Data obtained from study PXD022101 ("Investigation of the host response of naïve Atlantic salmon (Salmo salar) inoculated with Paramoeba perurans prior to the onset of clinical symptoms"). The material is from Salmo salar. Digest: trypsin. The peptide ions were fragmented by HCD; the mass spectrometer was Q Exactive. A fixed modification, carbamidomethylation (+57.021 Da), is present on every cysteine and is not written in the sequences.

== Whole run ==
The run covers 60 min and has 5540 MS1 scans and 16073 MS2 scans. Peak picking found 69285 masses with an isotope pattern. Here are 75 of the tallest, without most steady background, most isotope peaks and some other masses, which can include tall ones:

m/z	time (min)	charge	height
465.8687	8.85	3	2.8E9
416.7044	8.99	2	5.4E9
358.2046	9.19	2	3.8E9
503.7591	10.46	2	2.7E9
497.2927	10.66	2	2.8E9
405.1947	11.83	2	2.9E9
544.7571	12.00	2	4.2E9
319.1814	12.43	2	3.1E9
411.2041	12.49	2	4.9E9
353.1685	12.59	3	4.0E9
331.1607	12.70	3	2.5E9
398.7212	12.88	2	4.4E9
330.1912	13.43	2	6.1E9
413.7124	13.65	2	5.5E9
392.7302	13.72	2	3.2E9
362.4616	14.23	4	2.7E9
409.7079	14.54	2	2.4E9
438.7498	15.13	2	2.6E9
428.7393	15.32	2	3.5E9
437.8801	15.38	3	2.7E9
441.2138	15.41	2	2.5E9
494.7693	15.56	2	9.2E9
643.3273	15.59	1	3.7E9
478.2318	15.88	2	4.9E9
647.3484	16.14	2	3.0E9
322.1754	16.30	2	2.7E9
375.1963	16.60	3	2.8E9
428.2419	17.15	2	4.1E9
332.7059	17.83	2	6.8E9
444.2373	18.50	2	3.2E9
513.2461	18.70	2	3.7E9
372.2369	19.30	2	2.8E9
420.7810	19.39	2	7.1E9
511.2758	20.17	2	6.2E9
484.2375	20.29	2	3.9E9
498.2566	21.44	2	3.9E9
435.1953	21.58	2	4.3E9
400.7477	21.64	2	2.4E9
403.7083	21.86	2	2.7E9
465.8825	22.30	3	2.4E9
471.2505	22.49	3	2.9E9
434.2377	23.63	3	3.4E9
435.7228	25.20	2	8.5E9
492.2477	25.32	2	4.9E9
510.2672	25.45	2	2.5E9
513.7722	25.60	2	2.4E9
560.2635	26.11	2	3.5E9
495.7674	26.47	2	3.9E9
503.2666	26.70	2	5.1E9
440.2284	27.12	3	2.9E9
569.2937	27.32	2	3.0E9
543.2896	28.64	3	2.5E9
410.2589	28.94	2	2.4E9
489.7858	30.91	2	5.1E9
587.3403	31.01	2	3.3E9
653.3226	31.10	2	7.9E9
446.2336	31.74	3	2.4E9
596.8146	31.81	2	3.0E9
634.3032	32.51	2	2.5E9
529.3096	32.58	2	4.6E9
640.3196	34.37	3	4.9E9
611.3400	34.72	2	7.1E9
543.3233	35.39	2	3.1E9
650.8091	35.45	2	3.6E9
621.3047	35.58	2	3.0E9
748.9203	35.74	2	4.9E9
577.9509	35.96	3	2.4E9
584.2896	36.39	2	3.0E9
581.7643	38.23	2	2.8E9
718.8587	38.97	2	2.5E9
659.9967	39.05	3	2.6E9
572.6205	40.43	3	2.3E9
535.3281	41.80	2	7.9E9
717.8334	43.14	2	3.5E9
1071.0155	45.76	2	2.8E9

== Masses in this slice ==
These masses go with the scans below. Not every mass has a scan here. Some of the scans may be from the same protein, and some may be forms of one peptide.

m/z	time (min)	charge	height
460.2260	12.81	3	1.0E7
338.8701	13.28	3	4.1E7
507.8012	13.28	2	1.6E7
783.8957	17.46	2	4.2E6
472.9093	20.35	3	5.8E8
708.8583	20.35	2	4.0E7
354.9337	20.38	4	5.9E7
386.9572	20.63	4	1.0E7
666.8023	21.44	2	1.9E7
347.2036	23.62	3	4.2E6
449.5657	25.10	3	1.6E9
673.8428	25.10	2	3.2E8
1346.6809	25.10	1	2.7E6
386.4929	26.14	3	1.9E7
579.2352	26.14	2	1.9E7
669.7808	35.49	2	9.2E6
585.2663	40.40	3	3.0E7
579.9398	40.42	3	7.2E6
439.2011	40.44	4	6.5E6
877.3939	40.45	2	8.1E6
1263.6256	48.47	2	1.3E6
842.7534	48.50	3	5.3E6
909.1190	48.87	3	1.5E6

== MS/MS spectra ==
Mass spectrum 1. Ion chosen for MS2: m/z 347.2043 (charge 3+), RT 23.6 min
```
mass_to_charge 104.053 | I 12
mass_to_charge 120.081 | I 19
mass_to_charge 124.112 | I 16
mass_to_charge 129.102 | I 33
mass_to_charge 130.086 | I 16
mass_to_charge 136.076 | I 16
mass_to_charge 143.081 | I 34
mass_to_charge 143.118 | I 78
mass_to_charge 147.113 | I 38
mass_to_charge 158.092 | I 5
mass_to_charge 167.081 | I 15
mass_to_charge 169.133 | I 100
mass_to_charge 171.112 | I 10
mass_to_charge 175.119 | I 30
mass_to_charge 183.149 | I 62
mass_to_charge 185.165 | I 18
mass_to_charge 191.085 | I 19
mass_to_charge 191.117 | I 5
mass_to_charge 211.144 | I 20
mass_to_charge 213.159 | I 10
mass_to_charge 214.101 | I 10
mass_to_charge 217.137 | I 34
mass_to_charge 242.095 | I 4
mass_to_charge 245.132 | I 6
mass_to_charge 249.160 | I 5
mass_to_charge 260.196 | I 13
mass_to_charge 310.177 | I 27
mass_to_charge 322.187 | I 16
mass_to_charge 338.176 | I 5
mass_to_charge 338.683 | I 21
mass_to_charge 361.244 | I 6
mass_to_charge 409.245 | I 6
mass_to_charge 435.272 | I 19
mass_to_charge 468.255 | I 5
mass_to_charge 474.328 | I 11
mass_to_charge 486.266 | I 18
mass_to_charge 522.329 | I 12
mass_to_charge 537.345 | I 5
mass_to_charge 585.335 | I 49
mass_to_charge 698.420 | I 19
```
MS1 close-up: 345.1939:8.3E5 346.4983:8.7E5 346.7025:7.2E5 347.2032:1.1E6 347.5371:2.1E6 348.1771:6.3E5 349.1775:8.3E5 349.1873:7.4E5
Peaks accounted for:
- 104.05: immonium M
- 158.09: y1-17
- 175.12: y1
- 217.14: a2
- 245.13: b2
- 468.26: y4-18
- 486.27: y4
- 585.34: y5
- 698.42: y6
Call: LMPIVET(-h2o)VR - 55%; alternatively LMPIVE(-h2o)TVR - 35%
Too few site-determining ions to place the modification firmly.

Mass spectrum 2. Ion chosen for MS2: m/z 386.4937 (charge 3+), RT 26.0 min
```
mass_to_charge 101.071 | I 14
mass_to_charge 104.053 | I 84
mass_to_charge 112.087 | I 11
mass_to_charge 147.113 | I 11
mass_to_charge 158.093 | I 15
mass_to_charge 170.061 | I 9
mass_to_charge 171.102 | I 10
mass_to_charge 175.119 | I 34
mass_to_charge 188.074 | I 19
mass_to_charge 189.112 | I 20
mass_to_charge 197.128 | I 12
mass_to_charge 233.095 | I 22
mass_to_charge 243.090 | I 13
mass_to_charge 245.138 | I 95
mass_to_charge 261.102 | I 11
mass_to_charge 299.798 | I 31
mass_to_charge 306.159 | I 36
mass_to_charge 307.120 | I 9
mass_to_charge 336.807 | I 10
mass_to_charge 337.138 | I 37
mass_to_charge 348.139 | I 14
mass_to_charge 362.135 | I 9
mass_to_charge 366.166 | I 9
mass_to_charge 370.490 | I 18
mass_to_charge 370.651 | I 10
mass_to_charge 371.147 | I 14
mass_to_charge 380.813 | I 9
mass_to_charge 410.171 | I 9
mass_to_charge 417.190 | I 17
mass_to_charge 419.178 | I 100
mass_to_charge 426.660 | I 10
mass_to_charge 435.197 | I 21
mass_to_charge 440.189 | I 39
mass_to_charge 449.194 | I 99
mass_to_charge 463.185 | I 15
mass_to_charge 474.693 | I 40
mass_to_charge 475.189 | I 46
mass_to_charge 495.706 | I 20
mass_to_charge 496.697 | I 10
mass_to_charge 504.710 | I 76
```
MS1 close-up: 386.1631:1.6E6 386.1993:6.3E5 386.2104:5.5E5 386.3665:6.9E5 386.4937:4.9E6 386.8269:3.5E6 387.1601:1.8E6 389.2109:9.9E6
Peaks accounted for:
- 104.05: immonium M
- 112.09: immonium R-17
- 158.09: y1-17
- 175.12: y1
- 197.13: int(PV)
- 233.10: a2
- 299.80: y7^3
- 306.16: y2
- 380.81: parent-17^3
- 417.19: y3-18
- 435.20: y3
- 440.19: y7-18^2
- 449.19: y7^2
- 463.19: int(PVVE(ca))
- 504.71: y8-18^2
Call: MEPVVEEMR + a calcium ion in place of two protons (+37.947 Da) (site open) - 90%

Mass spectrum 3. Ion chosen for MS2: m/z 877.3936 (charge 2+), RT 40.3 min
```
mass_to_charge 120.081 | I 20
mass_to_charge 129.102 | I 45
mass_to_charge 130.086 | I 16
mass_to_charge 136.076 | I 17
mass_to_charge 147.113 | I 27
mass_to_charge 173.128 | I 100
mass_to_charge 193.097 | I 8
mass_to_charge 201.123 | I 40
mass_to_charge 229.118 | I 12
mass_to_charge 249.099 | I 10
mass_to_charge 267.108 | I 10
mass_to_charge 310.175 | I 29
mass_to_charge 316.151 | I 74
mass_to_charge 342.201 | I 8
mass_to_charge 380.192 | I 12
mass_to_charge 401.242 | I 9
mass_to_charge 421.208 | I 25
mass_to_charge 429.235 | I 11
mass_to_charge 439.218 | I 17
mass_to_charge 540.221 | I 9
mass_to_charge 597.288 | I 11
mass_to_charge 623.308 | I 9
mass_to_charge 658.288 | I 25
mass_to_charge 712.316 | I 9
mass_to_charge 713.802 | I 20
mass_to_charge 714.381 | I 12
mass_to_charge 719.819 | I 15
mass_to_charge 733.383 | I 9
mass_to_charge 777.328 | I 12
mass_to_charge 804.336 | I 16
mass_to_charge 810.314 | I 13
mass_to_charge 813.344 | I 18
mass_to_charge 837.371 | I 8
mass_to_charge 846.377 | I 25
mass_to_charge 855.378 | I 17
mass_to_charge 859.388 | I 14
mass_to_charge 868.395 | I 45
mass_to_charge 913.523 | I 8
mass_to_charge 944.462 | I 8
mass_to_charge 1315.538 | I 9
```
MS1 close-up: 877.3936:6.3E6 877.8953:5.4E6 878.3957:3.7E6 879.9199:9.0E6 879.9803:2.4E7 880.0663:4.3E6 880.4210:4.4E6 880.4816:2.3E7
Peaks accounted for:
- 120.08: immonium F
- 129.10: y1-18
- 130.09: y1-17
- 136.08: immonium Y
- 147.11: y1
- 173.13: a2
- 201.12: b2
- 229.12: int(ID)
- 310.18: y2
- 316.15: b3
- 342.20: int(IDL)
- 421.21: y3-18
- 429.24: b4
- 439.22: y3
- 658.29: b11^2
- 713.80: b12-18^2
- 714.38: y5
- 719.82: y11^2
- 777.33: y12^2
- 804.34: b13^2
- 810.31: b7
- 868.40: parent-18^2
- 944.46: y7
Call: SIDLLDDTEFKEYK with a calcium ion in place of two protons (+37.947 Da); the site is not settled - 90%

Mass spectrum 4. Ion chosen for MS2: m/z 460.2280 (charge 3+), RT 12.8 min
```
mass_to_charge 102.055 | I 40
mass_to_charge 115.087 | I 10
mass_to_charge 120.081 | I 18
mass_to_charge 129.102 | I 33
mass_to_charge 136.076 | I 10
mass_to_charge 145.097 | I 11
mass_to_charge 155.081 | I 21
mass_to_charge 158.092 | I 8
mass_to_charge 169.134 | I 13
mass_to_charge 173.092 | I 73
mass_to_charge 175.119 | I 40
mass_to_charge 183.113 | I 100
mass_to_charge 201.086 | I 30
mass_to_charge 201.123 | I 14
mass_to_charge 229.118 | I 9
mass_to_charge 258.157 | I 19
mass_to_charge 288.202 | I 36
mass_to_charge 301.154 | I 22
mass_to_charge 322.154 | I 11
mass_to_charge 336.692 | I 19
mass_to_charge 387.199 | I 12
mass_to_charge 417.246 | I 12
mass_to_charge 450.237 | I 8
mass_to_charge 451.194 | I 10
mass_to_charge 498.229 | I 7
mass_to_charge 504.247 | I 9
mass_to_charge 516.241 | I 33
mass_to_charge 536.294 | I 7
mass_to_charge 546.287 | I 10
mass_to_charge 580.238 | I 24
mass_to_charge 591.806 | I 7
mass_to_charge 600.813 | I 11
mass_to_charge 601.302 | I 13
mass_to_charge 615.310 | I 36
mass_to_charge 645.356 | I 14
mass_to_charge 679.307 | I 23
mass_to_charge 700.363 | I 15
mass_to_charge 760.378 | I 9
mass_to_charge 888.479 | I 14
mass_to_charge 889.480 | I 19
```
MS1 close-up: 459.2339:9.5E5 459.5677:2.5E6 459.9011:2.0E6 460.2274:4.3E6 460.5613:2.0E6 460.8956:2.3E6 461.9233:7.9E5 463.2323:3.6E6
Peaks accounted for:
- 102.06: immonium E
- 158.09: y1-17
- 175.12: y1
- 258.16: y2-64
- 301.15: b5^2
- 322.15: y2
- 387.20: y3-64
- 451.19: y3
- 504.25: b4
- 516.24: y4-64
- 580.24: y4
- 601.30: b5
- 615.31: y5-64
- 679.31: y5
- 700.36: b6
Call: VKM(ox)EPVVEEM(ox)R - 99%

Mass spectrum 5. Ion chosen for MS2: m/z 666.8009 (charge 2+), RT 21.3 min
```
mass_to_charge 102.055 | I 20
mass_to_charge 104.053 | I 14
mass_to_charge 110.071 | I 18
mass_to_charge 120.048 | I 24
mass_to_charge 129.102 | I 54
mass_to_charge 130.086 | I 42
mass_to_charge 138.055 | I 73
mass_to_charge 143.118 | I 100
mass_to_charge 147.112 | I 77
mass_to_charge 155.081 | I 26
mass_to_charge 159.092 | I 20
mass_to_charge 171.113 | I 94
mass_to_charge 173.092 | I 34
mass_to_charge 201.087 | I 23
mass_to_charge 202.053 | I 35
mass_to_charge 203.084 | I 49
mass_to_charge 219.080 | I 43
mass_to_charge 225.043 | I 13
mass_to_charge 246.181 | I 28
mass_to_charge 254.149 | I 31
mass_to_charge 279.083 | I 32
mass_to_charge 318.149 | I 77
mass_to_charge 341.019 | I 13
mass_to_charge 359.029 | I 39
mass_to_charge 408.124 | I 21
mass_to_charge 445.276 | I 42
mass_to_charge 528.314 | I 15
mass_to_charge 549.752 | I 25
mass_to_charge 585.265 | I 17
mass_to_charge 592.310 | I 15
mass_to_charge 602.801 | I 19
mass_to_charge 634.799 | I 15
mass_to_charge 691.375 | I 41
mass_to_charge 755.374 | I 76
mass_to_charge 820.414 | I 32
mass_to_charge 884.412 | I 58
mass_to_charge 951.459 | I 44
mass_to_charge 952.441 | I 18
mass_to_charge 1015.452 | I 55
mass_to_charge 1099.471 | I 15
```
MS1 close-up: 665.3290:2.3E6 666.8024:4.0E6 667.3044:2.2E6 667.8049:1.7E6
Peaks accounted for:
- 102.06: immonium E
- 104.05: immonium M
- 129.10: y1-18
- 130.09: y1-17
- 143.12: a2
- 147.11: y1
- 171.11: b2
- 219.08: int(AM(ox))
- 246.18: y2
- 254.15: b3-64
- 279.08: int(M(ox)M)
- 318.15: b3
- 408.12: int(M(ox)ME)
- 445.28: y4
- 528.31: y5-64
- 592.31: y5
- 634.80: parent-64^2
- 691.38: y6-64
- 755.37: y6
- 820.41: y7-64
- 884.41: y7
- 951.46: y8-64
- 1015.45: y8
Call: VAM(ox)MEYM(ox)AQVK - 99%

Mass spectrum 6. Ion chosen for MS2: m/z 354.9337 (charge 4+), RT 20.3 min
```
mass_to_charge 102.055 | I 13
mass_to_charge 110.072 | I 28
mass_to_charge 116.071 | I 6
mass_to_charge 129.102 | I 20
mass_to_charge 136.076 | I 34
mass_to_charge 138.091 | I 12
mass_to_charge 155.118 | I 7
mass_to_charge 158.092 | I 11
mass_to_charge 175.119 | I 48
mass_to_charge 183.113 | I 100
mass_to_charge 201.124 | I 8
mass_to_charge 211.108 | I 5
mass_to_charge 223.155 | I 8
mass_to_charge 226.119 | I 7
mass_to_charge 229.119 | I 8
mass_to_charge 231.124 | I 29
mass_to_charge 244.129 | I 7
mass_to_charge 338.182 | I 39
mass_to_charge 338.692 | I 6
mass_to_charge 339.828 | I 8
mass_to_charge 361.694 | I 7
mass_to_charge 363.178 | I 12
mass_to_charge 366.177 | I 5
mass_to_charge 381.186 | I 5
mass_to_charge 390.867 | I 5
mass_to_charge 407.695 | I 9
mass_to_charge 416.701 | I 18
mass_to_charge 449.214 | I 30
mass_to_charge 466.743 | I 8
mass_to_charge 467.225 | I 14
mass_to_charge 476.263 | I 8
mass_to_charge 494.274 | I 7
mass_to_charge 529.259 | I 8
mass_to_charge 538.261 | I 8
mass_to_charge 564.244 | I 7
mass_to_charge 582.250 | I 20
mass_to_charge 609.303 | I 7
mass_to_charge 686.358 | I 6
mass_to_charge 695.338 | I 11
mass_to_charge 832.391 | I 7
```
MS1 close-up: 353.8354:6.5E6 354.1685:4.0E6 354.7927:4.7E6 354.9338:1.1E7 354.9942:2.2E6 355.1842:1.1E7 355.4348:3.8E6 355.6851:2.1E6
Peaks accounted for:
- 102.06: a1
- 110.07: immonium H
- 136.08: immonium Y
- 158.09: y1-17
- 175.12: y1
- 201.12: a2
- 211.11: b2-18
- 229.12: b2
- 244.13: int(DK)
- 338.18: y2
- 361.69: b6^2
- 366.18: int(HID)
- 381.19: int(DKH)
- 407.70: y6-18^2
- 416.70: y6^2
- 449.21: y3-18
- 466.74: b8-18^2
- 467.23: y3
- 494.27: int(LDKH)
- 529.26: y8-18^2
- 538.26: y8^2
- 564.24: y4-18
- 582.25: y4
- 695.34: y5
- 832.39: y6
Call: EVLDKHIDEYR - 99%

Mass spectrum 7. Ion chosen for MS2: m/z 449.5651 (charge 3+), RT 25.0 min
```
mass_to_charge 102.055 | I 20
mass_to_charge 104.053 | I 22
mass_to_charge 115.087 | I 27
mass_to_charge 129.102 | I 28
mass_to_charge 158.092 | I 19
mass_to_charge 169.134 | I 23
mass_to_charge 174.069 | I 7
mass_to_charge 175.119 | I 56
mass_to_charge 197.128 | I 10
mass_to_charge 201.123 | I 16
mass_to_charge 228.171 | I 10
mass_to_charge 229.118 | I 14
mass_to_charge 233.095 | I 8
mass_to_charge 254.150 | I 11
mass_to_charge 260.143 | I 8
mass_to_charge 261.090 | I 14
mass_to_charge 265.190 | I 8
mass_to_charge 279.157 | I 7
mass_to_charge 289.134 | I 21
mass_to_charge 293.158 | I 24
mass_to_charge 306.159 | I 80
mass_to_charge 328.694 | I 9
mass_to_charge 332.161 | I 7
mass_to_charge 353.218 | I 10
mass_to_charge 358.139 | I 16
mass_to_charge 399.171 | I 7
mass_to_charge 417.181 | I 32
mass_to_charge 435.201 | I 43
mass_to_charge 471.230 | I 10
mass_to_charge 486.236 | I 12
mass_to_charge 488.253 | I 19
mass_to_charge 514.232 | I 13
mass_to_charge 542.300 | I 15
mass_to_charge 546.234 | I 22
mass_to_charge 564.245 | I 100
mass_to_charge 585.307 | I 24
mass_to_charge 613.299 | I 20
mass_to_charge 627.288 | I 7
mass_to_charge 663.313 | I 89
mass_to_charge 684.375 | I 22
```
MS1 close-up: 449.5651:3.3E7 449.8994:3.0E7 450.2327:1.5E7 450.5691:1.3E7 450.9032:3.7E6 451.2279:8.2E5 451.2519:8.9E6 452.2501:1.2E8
Relative to scan 2, the neutral mass is about 189.21 Da heavier. Recurring here: scan 2's y1, y2 and y3.
Peaks accounted for:
- 102.06: immonium E
- 104.05: immonium M
- 158.09: y1-17
- 169.13: int(PV-28)
- 175.12: y1
- 197.13: int(PV)
- 201.12: int(VE-28)
- 228.17: b2
- 229.12: int(VE)
- 233.10: int(ME-28)
- 260.14: int(KM)
- 261.09: int(ME)
- 289.13: y2-17
- 293.16: b5^2
- 306.16: y2
- 332.16: y5^2
- 435.20: y3
- 471.23: b4-17
- 486.24: int(KMEP)
- 488.25: b4
- 546.23: y4-18
- 564.25: y4
- 585.31: b5
- 663.31: y5
- 684.38: b6
Call: VKMEPVVEEMR - 98%

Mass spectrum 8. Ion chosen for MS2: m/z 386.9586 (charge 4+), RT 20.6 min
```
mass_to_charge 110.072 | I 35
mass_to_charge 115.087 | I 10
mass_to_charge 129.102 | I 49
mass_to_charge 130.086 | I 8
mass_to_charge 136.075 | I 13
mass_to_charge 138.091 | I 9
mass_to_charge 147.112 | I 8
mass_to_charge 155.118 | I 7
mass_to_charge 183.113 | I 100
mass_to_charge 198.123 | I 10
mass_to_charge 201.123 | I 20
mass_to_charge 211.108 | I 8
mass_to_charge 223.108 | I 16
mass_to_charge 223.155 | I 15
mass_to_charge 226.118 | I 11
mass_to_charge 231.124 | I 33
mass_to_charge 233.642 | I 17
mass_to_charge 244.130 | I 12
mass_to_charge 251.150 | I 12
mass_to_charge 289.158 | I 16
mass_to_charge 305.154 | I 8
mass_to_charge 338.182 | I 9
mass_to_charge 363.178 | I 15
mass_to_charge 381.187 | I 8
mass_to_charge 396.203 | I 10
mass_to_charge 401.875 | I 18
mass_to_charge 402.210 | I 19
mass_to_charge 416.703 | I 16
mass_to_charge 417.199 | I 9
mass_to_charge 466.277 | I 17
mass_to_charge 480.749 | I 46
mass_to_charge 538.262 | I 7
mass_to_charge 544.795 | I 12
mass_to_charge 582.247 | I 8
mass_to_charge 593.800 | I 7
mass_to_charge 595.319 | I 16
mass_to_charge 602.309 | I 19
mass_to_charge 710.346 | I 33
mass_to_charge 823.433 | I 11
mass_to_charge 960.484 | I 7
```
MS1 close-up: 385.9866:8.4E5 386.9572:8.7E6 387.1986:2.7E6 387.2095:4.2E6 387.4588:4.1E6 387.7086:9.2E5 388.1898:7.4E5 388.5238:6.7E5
Relative to scan 6, the neutral mass is about 128.10 Da heavier. Shifted by that mass: that scan's y2 to 466.28 (y3 here), y3 to 595.32 (y4 here), y4 to 710.35 (y5 here), y5 to 823.43 (y6 here), y6 to 960.48 (y7 here).
Peaks accounted for:
- 110.07: immonium H
- 129.10: y1-18
- 130.09: y1-17
- 136.08: immonium Y
- 147.11: y1
- 201.12: a2
- 211.11: b2-18
- 223.16: int(HI-28)
- 233.64: y3^2
- 244.13: int(DK)
- 251.15: int(HI)
- 289.16: y4-18^2
- 381.19: int(DKH)
- 401.88: y9^3
- 402.21: y9^3 13C
- 466.28: y3
- 480.75: y7^2
- 544.80: y8^2
- 593.80: y9-17^2
- 595.32: y4
- 602.31: y9^2
- 710.35: y5
- 823.43: y6
- 960.48: y7
Call: EVLDKHIDEYRK - 99%

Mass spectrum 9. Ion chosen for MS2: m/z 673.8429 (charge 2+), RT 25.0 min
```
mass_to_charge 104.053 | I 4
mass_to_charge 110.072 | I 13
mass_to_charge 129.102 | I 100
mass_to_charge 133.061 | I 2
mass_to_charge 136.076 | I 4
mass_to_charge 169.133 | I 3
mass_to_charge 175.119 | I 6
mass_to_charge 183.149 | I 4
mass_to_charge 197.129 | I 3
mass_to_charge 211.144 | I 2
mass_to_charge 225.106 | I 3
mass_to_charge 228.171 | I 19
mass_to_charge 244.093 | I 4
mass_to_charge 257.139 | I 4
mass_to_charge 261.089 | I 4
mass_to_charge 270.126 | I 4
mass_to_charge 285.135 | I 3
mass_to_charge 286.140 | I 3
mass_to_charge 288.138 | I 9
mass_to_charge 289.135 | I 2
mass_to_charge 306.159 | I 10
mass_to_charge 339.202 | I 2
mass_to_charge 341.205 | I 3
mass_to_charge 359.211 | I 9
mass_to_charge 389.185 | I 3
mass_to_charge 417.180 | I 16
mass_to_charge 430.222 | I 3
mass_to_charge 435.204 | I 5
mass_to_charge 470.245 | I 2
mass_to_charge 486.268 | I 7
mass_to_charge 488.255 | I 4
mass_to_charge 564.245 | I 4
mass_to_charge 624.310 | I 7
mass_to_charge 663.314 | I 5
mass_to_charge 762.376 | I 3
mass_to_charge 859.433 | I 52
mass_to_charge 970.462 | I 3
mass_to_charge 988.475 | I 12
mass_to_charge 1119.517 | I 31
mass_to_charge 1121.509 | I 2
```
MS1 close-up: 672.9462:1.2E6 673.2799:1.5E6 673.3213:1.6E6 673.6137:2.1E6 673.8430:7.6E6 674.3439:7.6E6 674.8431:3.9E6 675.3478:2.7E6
The same neutral mass as scan 7, in a different charge state and at about the same time. Shared peaks include that scan's b2, b4, y1, y2, y3, y4 and y5.
Peaks accounted for:
- 104.05: immonium M
- 169.13: int(PV-28)
- 175.12: y1
- 197.13: int(PV)
- 211.14: b2-17
- 228.17: b2
- 261.09: int(ME)
- 289.14: y2-17
- 306.16: y2
- 341.21: b3-18
- 359.21: b3
- 389.19: int(KME)
- 430.22: y7^2
- 435.20: y3
- 470.25: b4-18
- 488.26: b4
- 564.25: y4
- 624.31: y10^2
- 663.31: y5
- 762.38: y6
- 859.43: y7
- 970.46: y8-18
- 988.48: y8
- 1119.52: y9
Call: VKMEPVVEEMR - 99%

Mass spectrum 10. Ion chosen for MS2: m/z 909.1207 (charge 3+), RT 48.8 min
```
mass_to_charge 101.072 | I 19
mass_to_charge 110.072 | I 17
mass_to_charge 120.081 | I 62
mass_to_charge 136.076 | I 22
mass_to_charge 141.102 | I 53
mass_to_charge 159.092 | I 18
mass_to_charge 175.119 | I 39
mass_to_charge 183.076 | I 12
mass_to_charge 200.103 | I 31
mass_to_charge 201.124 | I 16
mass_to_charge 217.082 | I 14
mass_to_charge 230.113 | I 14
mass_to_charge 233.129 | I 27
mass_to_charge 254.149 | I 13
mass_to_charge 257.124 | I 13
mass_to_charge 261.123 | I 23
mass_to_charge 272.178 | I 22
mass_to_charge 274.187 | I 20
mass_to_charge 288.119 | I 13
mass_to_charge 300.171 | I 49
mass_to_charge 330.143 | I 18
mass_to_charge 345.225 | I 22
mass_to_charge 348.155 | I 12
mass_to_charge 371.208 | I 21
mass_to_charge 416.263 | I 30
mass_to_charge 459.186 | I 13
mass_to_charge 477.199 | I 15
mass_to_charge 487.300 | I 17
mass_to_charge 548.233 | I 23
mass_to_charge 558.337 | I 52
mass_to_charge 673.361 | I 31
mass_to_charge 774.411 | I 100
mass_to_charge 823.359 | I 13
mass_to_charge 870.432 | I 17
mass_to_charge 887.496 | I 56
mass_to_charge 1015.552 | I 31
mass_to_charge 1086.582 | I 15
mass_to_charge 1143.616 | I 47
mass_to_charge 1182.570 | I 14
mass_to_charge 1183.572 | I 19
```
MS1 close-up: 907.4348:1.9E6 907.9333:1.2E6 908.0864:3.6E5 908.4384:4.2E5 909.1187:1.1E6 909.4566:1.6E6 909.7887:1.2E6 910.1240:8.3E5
Peaks accounted for:
- 101.07: immonium Q
- 120.08: immonium F
- 136.08: immonium Y
- 175.12: y1
- 183.08: b2-17
- 200.10: b2
- 201.12: int(SL)
- 217.08: int(SE)
- 230.11: int(QT)
- 233.13: int(PY-28)
- 257.12: int(GAQ)
- 261.12: int(PY)
- 274.19: y2
- 288.12: int(SEA)
- 330.14: int(PYS-18)
- 345.23: y3
- 348.16: int(PYS)
- 416.26: y4
- 477.20: int(PYSE)
- 487.30: y5
- 548.23: int(PYSEA)
- 558.34: y6
- 673.36: y7
- 774.41: y8
- 870.43: b9-18
- 887.50: y9
- 1015.55: y10
- 1086.58: y11
- 1143.62: y12
Call: AQTTSQSLAPYSEAFGAQLTDAAAAVR - 99%

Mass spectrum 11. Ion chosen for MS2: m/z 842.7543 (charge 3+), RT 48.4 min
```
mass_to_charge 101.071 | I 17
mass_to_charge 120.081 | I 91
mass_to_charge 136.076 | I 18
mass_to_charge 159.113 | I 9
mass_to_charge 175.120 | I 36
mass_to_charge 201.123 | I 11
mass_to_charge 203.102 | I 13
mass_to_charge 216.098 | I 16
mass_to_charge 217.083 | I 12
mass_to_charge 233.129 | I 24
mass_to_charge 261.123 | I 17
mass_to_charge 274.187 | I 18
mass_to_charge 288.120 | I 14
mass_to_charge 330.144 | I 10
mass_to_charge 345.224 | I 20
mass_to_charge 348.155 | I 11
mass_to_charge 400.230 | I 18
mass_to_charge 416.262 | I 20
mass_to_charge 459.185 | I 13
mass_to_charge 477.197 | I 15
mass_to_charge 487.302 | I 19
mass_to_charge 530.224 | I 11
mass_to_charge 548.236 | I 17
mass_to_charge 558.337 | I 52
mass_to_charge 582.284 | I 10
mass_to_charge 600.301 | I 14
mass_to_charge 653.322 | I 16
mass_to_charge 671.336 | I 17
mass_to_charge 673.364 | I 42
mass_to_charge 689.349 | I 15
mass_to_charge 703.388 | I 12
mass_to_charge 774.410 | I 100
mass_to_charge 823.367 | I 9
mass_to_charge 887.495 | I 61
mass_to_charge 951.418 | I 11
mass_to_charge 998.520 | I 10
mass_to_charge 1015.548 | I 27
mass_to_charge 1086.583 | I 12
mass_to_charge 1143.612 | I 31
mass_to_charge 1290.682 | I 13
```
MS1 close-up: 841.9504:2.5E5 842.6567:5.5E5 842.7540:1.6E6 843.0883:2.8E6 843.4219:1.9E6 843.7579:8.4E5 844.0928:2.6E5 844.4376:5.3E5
Against scan 10, this peptide measures about 199.10 Da lighter. The peaks in common include that scan's y5, y6, y7, y8, y9, y10, y11 and y12.
Peaks accounted for:
- 101.07: immonium Q
- 120.08: immonium F
- 136.08: immonium Y
- 175.12: y1
- 201.12: int(SL)
- 203.10: b2
- 216.10: int(SQ)
- 217.08: int(SE)
- 233.13: int(PY-28)
- 261.12: int(PY)
- 274.19: y2
- 288.12: int(SEA)
- 330.14: int(PYS-18)
- 345.22: y3
- 348.16: int(PYS)
- 416.26: y4
- 477.20: int(PYSE)
- 487.30: y5
- 548.24: int(PYSEA)
- 558.34: y6
- 600.30: b6-18
- 671.34: b7-18
- 673.36: y7
- 689.35: b7
- 774.41: y8
- 887.50: y9
- 998.52: y10-17
- 1015.55: y10
- 1086.58: y11
- 1143.61: y12
- 1290.68: y13
Call: TTSQSLAPYSEAFGAQLTDAAAAVR - 99%

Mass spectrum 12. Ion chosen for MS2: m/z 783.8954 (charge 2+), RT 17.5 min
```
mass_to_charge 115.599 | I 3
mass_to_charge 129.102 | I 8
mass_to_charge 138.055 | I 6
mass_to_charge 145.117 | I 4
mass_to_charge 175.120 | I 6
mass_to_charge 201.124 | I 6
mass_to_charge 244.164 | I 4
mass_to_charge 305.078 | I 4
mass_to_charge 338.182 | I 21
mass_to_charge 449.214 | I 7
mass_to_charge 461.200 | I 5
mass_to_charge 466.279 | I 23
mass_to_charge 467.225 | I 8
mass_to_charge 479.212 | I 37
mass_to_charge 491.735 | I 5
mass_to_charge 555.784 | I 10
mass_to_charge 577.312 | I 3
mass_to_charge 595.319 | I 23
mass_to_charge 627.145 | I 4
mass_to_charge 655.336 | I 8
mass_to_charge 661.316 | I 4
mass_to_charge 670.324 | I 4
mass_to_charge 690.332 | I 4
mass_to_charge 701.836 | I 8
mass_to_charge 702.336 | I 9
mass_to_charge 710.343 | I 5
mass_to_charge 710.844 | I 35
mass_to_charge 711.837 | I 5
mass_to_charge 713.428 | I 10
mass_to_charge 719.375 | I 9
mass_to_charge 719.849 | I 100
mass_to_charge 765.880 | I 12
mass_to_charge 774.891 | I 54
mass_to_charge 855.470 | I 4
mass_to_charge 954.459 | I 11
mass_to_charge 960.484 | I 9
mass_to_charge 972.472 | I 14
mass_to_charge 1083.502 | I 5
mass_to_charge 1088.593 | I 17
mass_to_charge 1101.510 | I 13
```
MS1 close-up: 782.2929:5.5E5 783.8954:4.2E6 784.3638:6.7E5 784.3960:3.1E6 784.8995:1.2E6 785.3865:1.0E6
Against scan 8, the neutral mass is about 21.97 Da heavier. Shared peaks include that scan's y3, y4, y5 and y7.
Peaks accounted for:
- 129.10: y1-18
- 201.12: a2
- 449.21: int(EYR)
- 461.20: b4-18
- 466.28: y3
- 479.21: b4
- 577.31: y4-18
- 595.32: y4
- 701.84: b11-18^2
- 702.34: b11-17^2
- 710.34: y5
- 710.84: b11^2
- 719.38: y11^2
- 774.89: parent-18^2
- 954.46: b8-18
- 960.48: y7
- 972.47: b8
- 1083.50: b9-18
- 1088.59: y8
- 1101.51: b9
Call: EVLDKHIDEYRK with a sodium ion in place of a proton (+21.982 Da); the site is not settled - 90%

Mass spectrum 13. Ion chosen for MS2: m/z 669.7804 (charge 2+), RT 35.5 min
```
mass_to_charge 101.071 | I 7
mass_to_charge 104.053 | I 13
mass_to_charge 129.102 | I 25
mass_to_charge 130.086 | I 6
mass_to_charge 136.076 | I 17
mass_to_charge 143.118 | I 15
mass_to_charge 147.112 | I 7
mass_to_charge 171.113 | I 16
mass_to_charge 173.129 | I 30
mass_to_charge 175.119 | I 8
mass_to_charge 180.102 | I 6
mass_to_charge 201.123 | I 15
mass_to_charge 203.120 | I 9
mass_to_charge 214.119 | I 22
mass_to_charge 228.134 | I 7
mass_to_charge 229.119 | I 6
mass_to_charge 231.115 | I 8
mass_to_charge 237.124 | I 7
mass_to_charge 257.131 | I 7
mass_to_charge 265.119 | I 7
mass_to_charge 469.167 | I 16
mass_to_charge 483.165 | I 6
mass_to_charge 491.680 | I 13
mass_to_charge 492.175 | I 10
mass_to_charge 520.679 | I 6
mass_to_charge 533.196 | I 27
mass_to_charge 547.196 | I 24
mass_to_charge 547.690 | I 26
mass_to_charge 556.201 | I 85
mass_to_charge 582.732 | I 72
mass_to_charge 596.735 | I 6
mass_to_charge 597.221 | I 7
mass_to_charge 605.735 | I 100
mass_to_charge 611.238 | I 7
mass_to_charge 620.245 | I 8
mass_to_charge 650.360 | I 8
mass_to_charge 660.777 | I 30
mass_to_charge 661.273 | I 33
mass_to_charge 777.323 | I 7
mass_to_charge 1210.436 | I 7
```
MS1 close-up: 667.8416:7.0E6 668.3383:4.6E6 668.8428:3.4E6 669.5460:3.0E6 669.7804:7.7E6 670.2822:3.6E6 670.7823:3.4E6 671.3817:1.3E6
Peaks accounted for:
- 101.07: immonium Q
- 104.05: immonium M
- 129.10: y1-18
- 130.09: y1-17
- 136.08: immonium Y
- 143.12: a2
- 147.11: y1
- 171.11: b2
- 611.24: y10-18^2
- 620.25: y10^2
- 660.78: parent-18^2
- 661.27: parent-17^2
Call: VAMMEYMAQVK plus a calcium ion in place of two protons (+37.947 Da), site not determined - 40%; alternatively something unlisted - 60%

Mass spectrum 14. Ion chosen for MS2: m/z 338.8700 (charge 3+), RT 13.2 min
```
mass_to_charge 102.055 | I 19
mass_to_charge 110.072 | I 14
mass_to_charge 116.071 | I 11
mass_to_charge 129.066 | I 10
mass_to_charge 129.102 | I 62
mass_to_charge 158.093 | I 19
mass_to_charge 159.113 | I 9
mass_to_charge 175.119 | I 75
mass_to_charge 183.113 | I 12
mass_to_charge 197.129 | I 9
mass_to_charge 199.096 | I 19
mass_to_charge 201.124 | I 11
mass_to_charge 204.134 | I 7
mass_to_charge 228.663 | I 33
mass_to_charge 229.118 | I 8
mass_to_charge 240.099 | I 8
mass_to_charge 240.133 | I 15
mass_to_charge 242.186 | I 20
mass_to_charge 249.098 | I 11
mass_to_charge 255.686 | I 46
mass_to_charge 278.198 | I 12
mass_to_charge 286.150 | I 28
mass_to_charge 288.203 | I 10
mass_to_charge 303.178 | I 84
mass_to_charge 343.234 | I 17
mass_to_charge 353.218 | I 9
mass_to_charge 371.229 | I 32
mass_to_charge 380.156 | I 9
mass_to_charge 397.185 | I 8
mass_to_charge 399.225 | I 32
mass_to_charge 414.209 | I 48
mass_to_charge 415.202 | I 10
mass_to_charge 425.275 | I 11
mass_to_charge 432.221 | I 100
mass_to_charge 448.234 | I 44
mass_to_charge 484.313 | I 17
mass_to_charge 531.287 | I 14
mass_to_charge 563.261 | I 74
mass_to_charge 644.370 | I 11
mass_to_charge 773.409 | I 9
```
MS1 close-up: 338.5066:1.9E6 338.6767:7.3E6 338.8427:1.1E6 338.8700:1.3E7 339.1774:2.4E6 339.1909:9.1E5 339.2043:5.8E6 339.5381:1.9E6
Peaks accounted for:
- 102.06: immonium E
- 158.09: y1-17
- 175.12: y1
- 201.12: int(VE-28)
- 229.12: int(VE)
- 242.19: b2
- 286.15: y2-17
- 303.18: y2
- 343.23: a3
- 353.22: b3-18
- 371.23: b3
- 414.21: y3-18
- 432.22: y3
- 484.31: b4
- 531.29: y4
- 644.37: y5
- 773.41: y6
Call: IKEIVEQR - 99%

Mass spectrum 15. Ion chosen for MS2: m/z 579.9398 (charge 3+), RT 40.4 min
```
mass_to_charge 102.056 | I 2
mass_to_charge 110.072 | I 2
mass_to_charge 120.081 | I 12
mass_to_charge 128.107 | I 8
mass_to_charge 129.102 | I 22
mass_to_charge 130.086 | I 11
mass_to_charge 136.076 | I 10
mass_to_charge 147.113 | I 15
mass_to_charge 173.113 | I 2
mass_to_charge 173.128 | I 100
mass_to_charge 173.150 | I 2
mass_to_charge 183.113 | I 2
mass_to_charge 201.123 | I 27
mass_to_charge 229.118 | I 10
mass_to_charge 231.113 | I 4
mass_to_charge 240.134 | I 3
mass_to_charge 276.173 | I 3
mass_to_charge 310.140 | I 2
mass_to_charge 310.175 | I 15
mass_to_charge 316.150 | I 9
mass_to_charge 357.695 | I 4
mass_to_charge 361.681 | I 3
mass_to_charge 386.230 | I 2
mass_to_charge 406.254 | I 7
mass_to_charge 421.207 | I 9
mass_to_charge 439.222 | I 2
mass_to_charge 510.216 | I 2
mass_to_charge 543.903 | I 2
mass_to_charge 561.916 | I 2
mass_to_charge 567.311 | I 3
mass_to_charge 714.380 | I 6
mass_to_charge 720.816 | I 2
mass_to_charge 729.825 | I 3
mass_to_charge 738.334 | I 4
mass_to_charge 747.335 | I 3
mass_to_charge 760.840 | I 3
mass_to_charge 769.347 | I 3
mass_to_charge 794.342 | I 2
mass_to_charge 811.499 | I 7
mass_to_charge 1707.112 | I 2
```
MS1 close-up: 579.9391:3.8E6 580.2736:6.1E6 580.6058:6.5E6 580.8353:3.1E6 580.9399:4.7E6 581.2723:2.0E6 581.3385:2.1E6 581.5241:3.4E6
Against scan 3, this peptide measures about 15.98 Da lighter. Recurring here: that scan's b2, b3, y1, y2, y3 and y5. Moved by the same mass, divided by the ion's charge: that scan's y12^2 to 769.35.
Peaks accounted for:
- 102.06: immonium E
- 120.08: immonium F
- 129.10: y1-18
- 130.09: y1-17
- 136.08: immonium Y
- 147.11: y1
- 173.13: a2
- 183.11: b2-18
- 201.12: b2
- 229.12: int(ID)
- 276.17: int(FK)
- 310.18: y2
- 316.15: b3
- 357.70: y5^2
- 421.21: y3-18
- 439.22: y3
- 567.31: y4
- 714.38: y5
- 760.84: y12-17^2
- 769.35: y12^2
Call: SIDLLDDTEFKEYK with a sodium ion in place of a proton (+21.982 Da); the site is not settled - 90%

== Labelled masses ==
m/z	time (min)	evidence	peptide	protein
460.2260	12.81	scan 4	VKM(ox)EPVVEEM(ox)R	APOA1
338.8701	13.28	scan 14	IKEIVEQR	APOA1
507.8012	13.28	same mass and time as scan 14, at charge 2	IKEIVEQR	APOA1
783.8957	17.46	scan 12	EVLDKHIDEYRK plus a sodium ion in place of a proton (+21.982 Da), site not determined	APOA1
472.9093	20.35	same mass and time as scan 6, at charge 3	EVLDKHIDEYR	APOA1
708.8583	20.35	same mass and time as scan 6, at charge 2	EVLDKHIDEYR	APOA1
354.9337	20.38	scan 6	EVLDKHIDEYR	APOA1
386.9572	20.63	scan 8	EVLDKHIDEYRK	APOA1
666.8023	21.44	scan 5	VAM(ox)MEYM(ox)AQVK	APOA1
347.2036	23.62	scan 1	LMPIVET(-h2o)VR (site uncertain)	APOA1
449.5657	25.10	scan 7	VKMEPVVEEMR	APOA1
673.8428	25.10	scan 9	VKMEPVVEEMR	APOA1
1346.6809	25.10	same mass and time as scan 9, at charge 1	VKMEPVVEEMR	APOA1
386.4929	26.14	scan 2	MEPVVEEMR + a calcium ion in place of two protons (+37.947 Da) (site open)	APOA1
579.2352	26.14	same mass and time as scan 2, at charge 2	MEPVVEEMR, carrying a calcium ion in place of two protons (+37.947 Da) at an undetermined site	APOA1
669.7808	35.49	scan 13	VAMMEYMAQVK and a calcium ion in place of two protons (+37.947 Da), position not fixed by the fragments (only a guess)	APOA1, if the peptide is right
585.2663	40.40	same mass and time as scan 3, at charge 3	SIDLLDDTEFKEYK plus a calcium ion in place of two protons (+37.947 Da), site not determined	APOA1
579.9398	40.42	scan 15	SIDLLDDTEFKEYK and a sodium ion in place of a proton (+21.982 Da), position not fixed by the fragments	APOA1
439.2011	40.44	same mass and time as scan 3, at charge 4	SIDLLDDTEFKEYK + a calcium ion in place of two protons (+37.947 Da) (site open)	APOA1
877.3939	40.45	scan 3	SIDLLDDTEFKEYK with a calcium ion in place of two protons (+37.947 Da) (unlocalised)	APOA1
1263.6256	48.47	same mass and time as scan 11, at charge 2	TTSQSLAPYSEAFGAQLTDAAAAVR	APOA1
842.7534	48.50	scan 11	TTSQSLAPYSEAFGAQLTDAAAAVR	APOA1
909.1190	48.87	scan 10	AQTTSQSLAPYSEAFGAQLTDAAAAVR	APOA1

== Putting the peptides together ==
- Scans 1, 2, 3, 4, 5, 6, 7, 8, 9, 10, 11, 12, 14 and 15: 10 peptides of Apolipoprotein A-I (APOA1, B5XBH3). These scans cover residues 34-44, 50-63, 77-103, 126-137, 143-150, 159-169 and 183-191 of its 262 residues. Scan 13 may belong here too.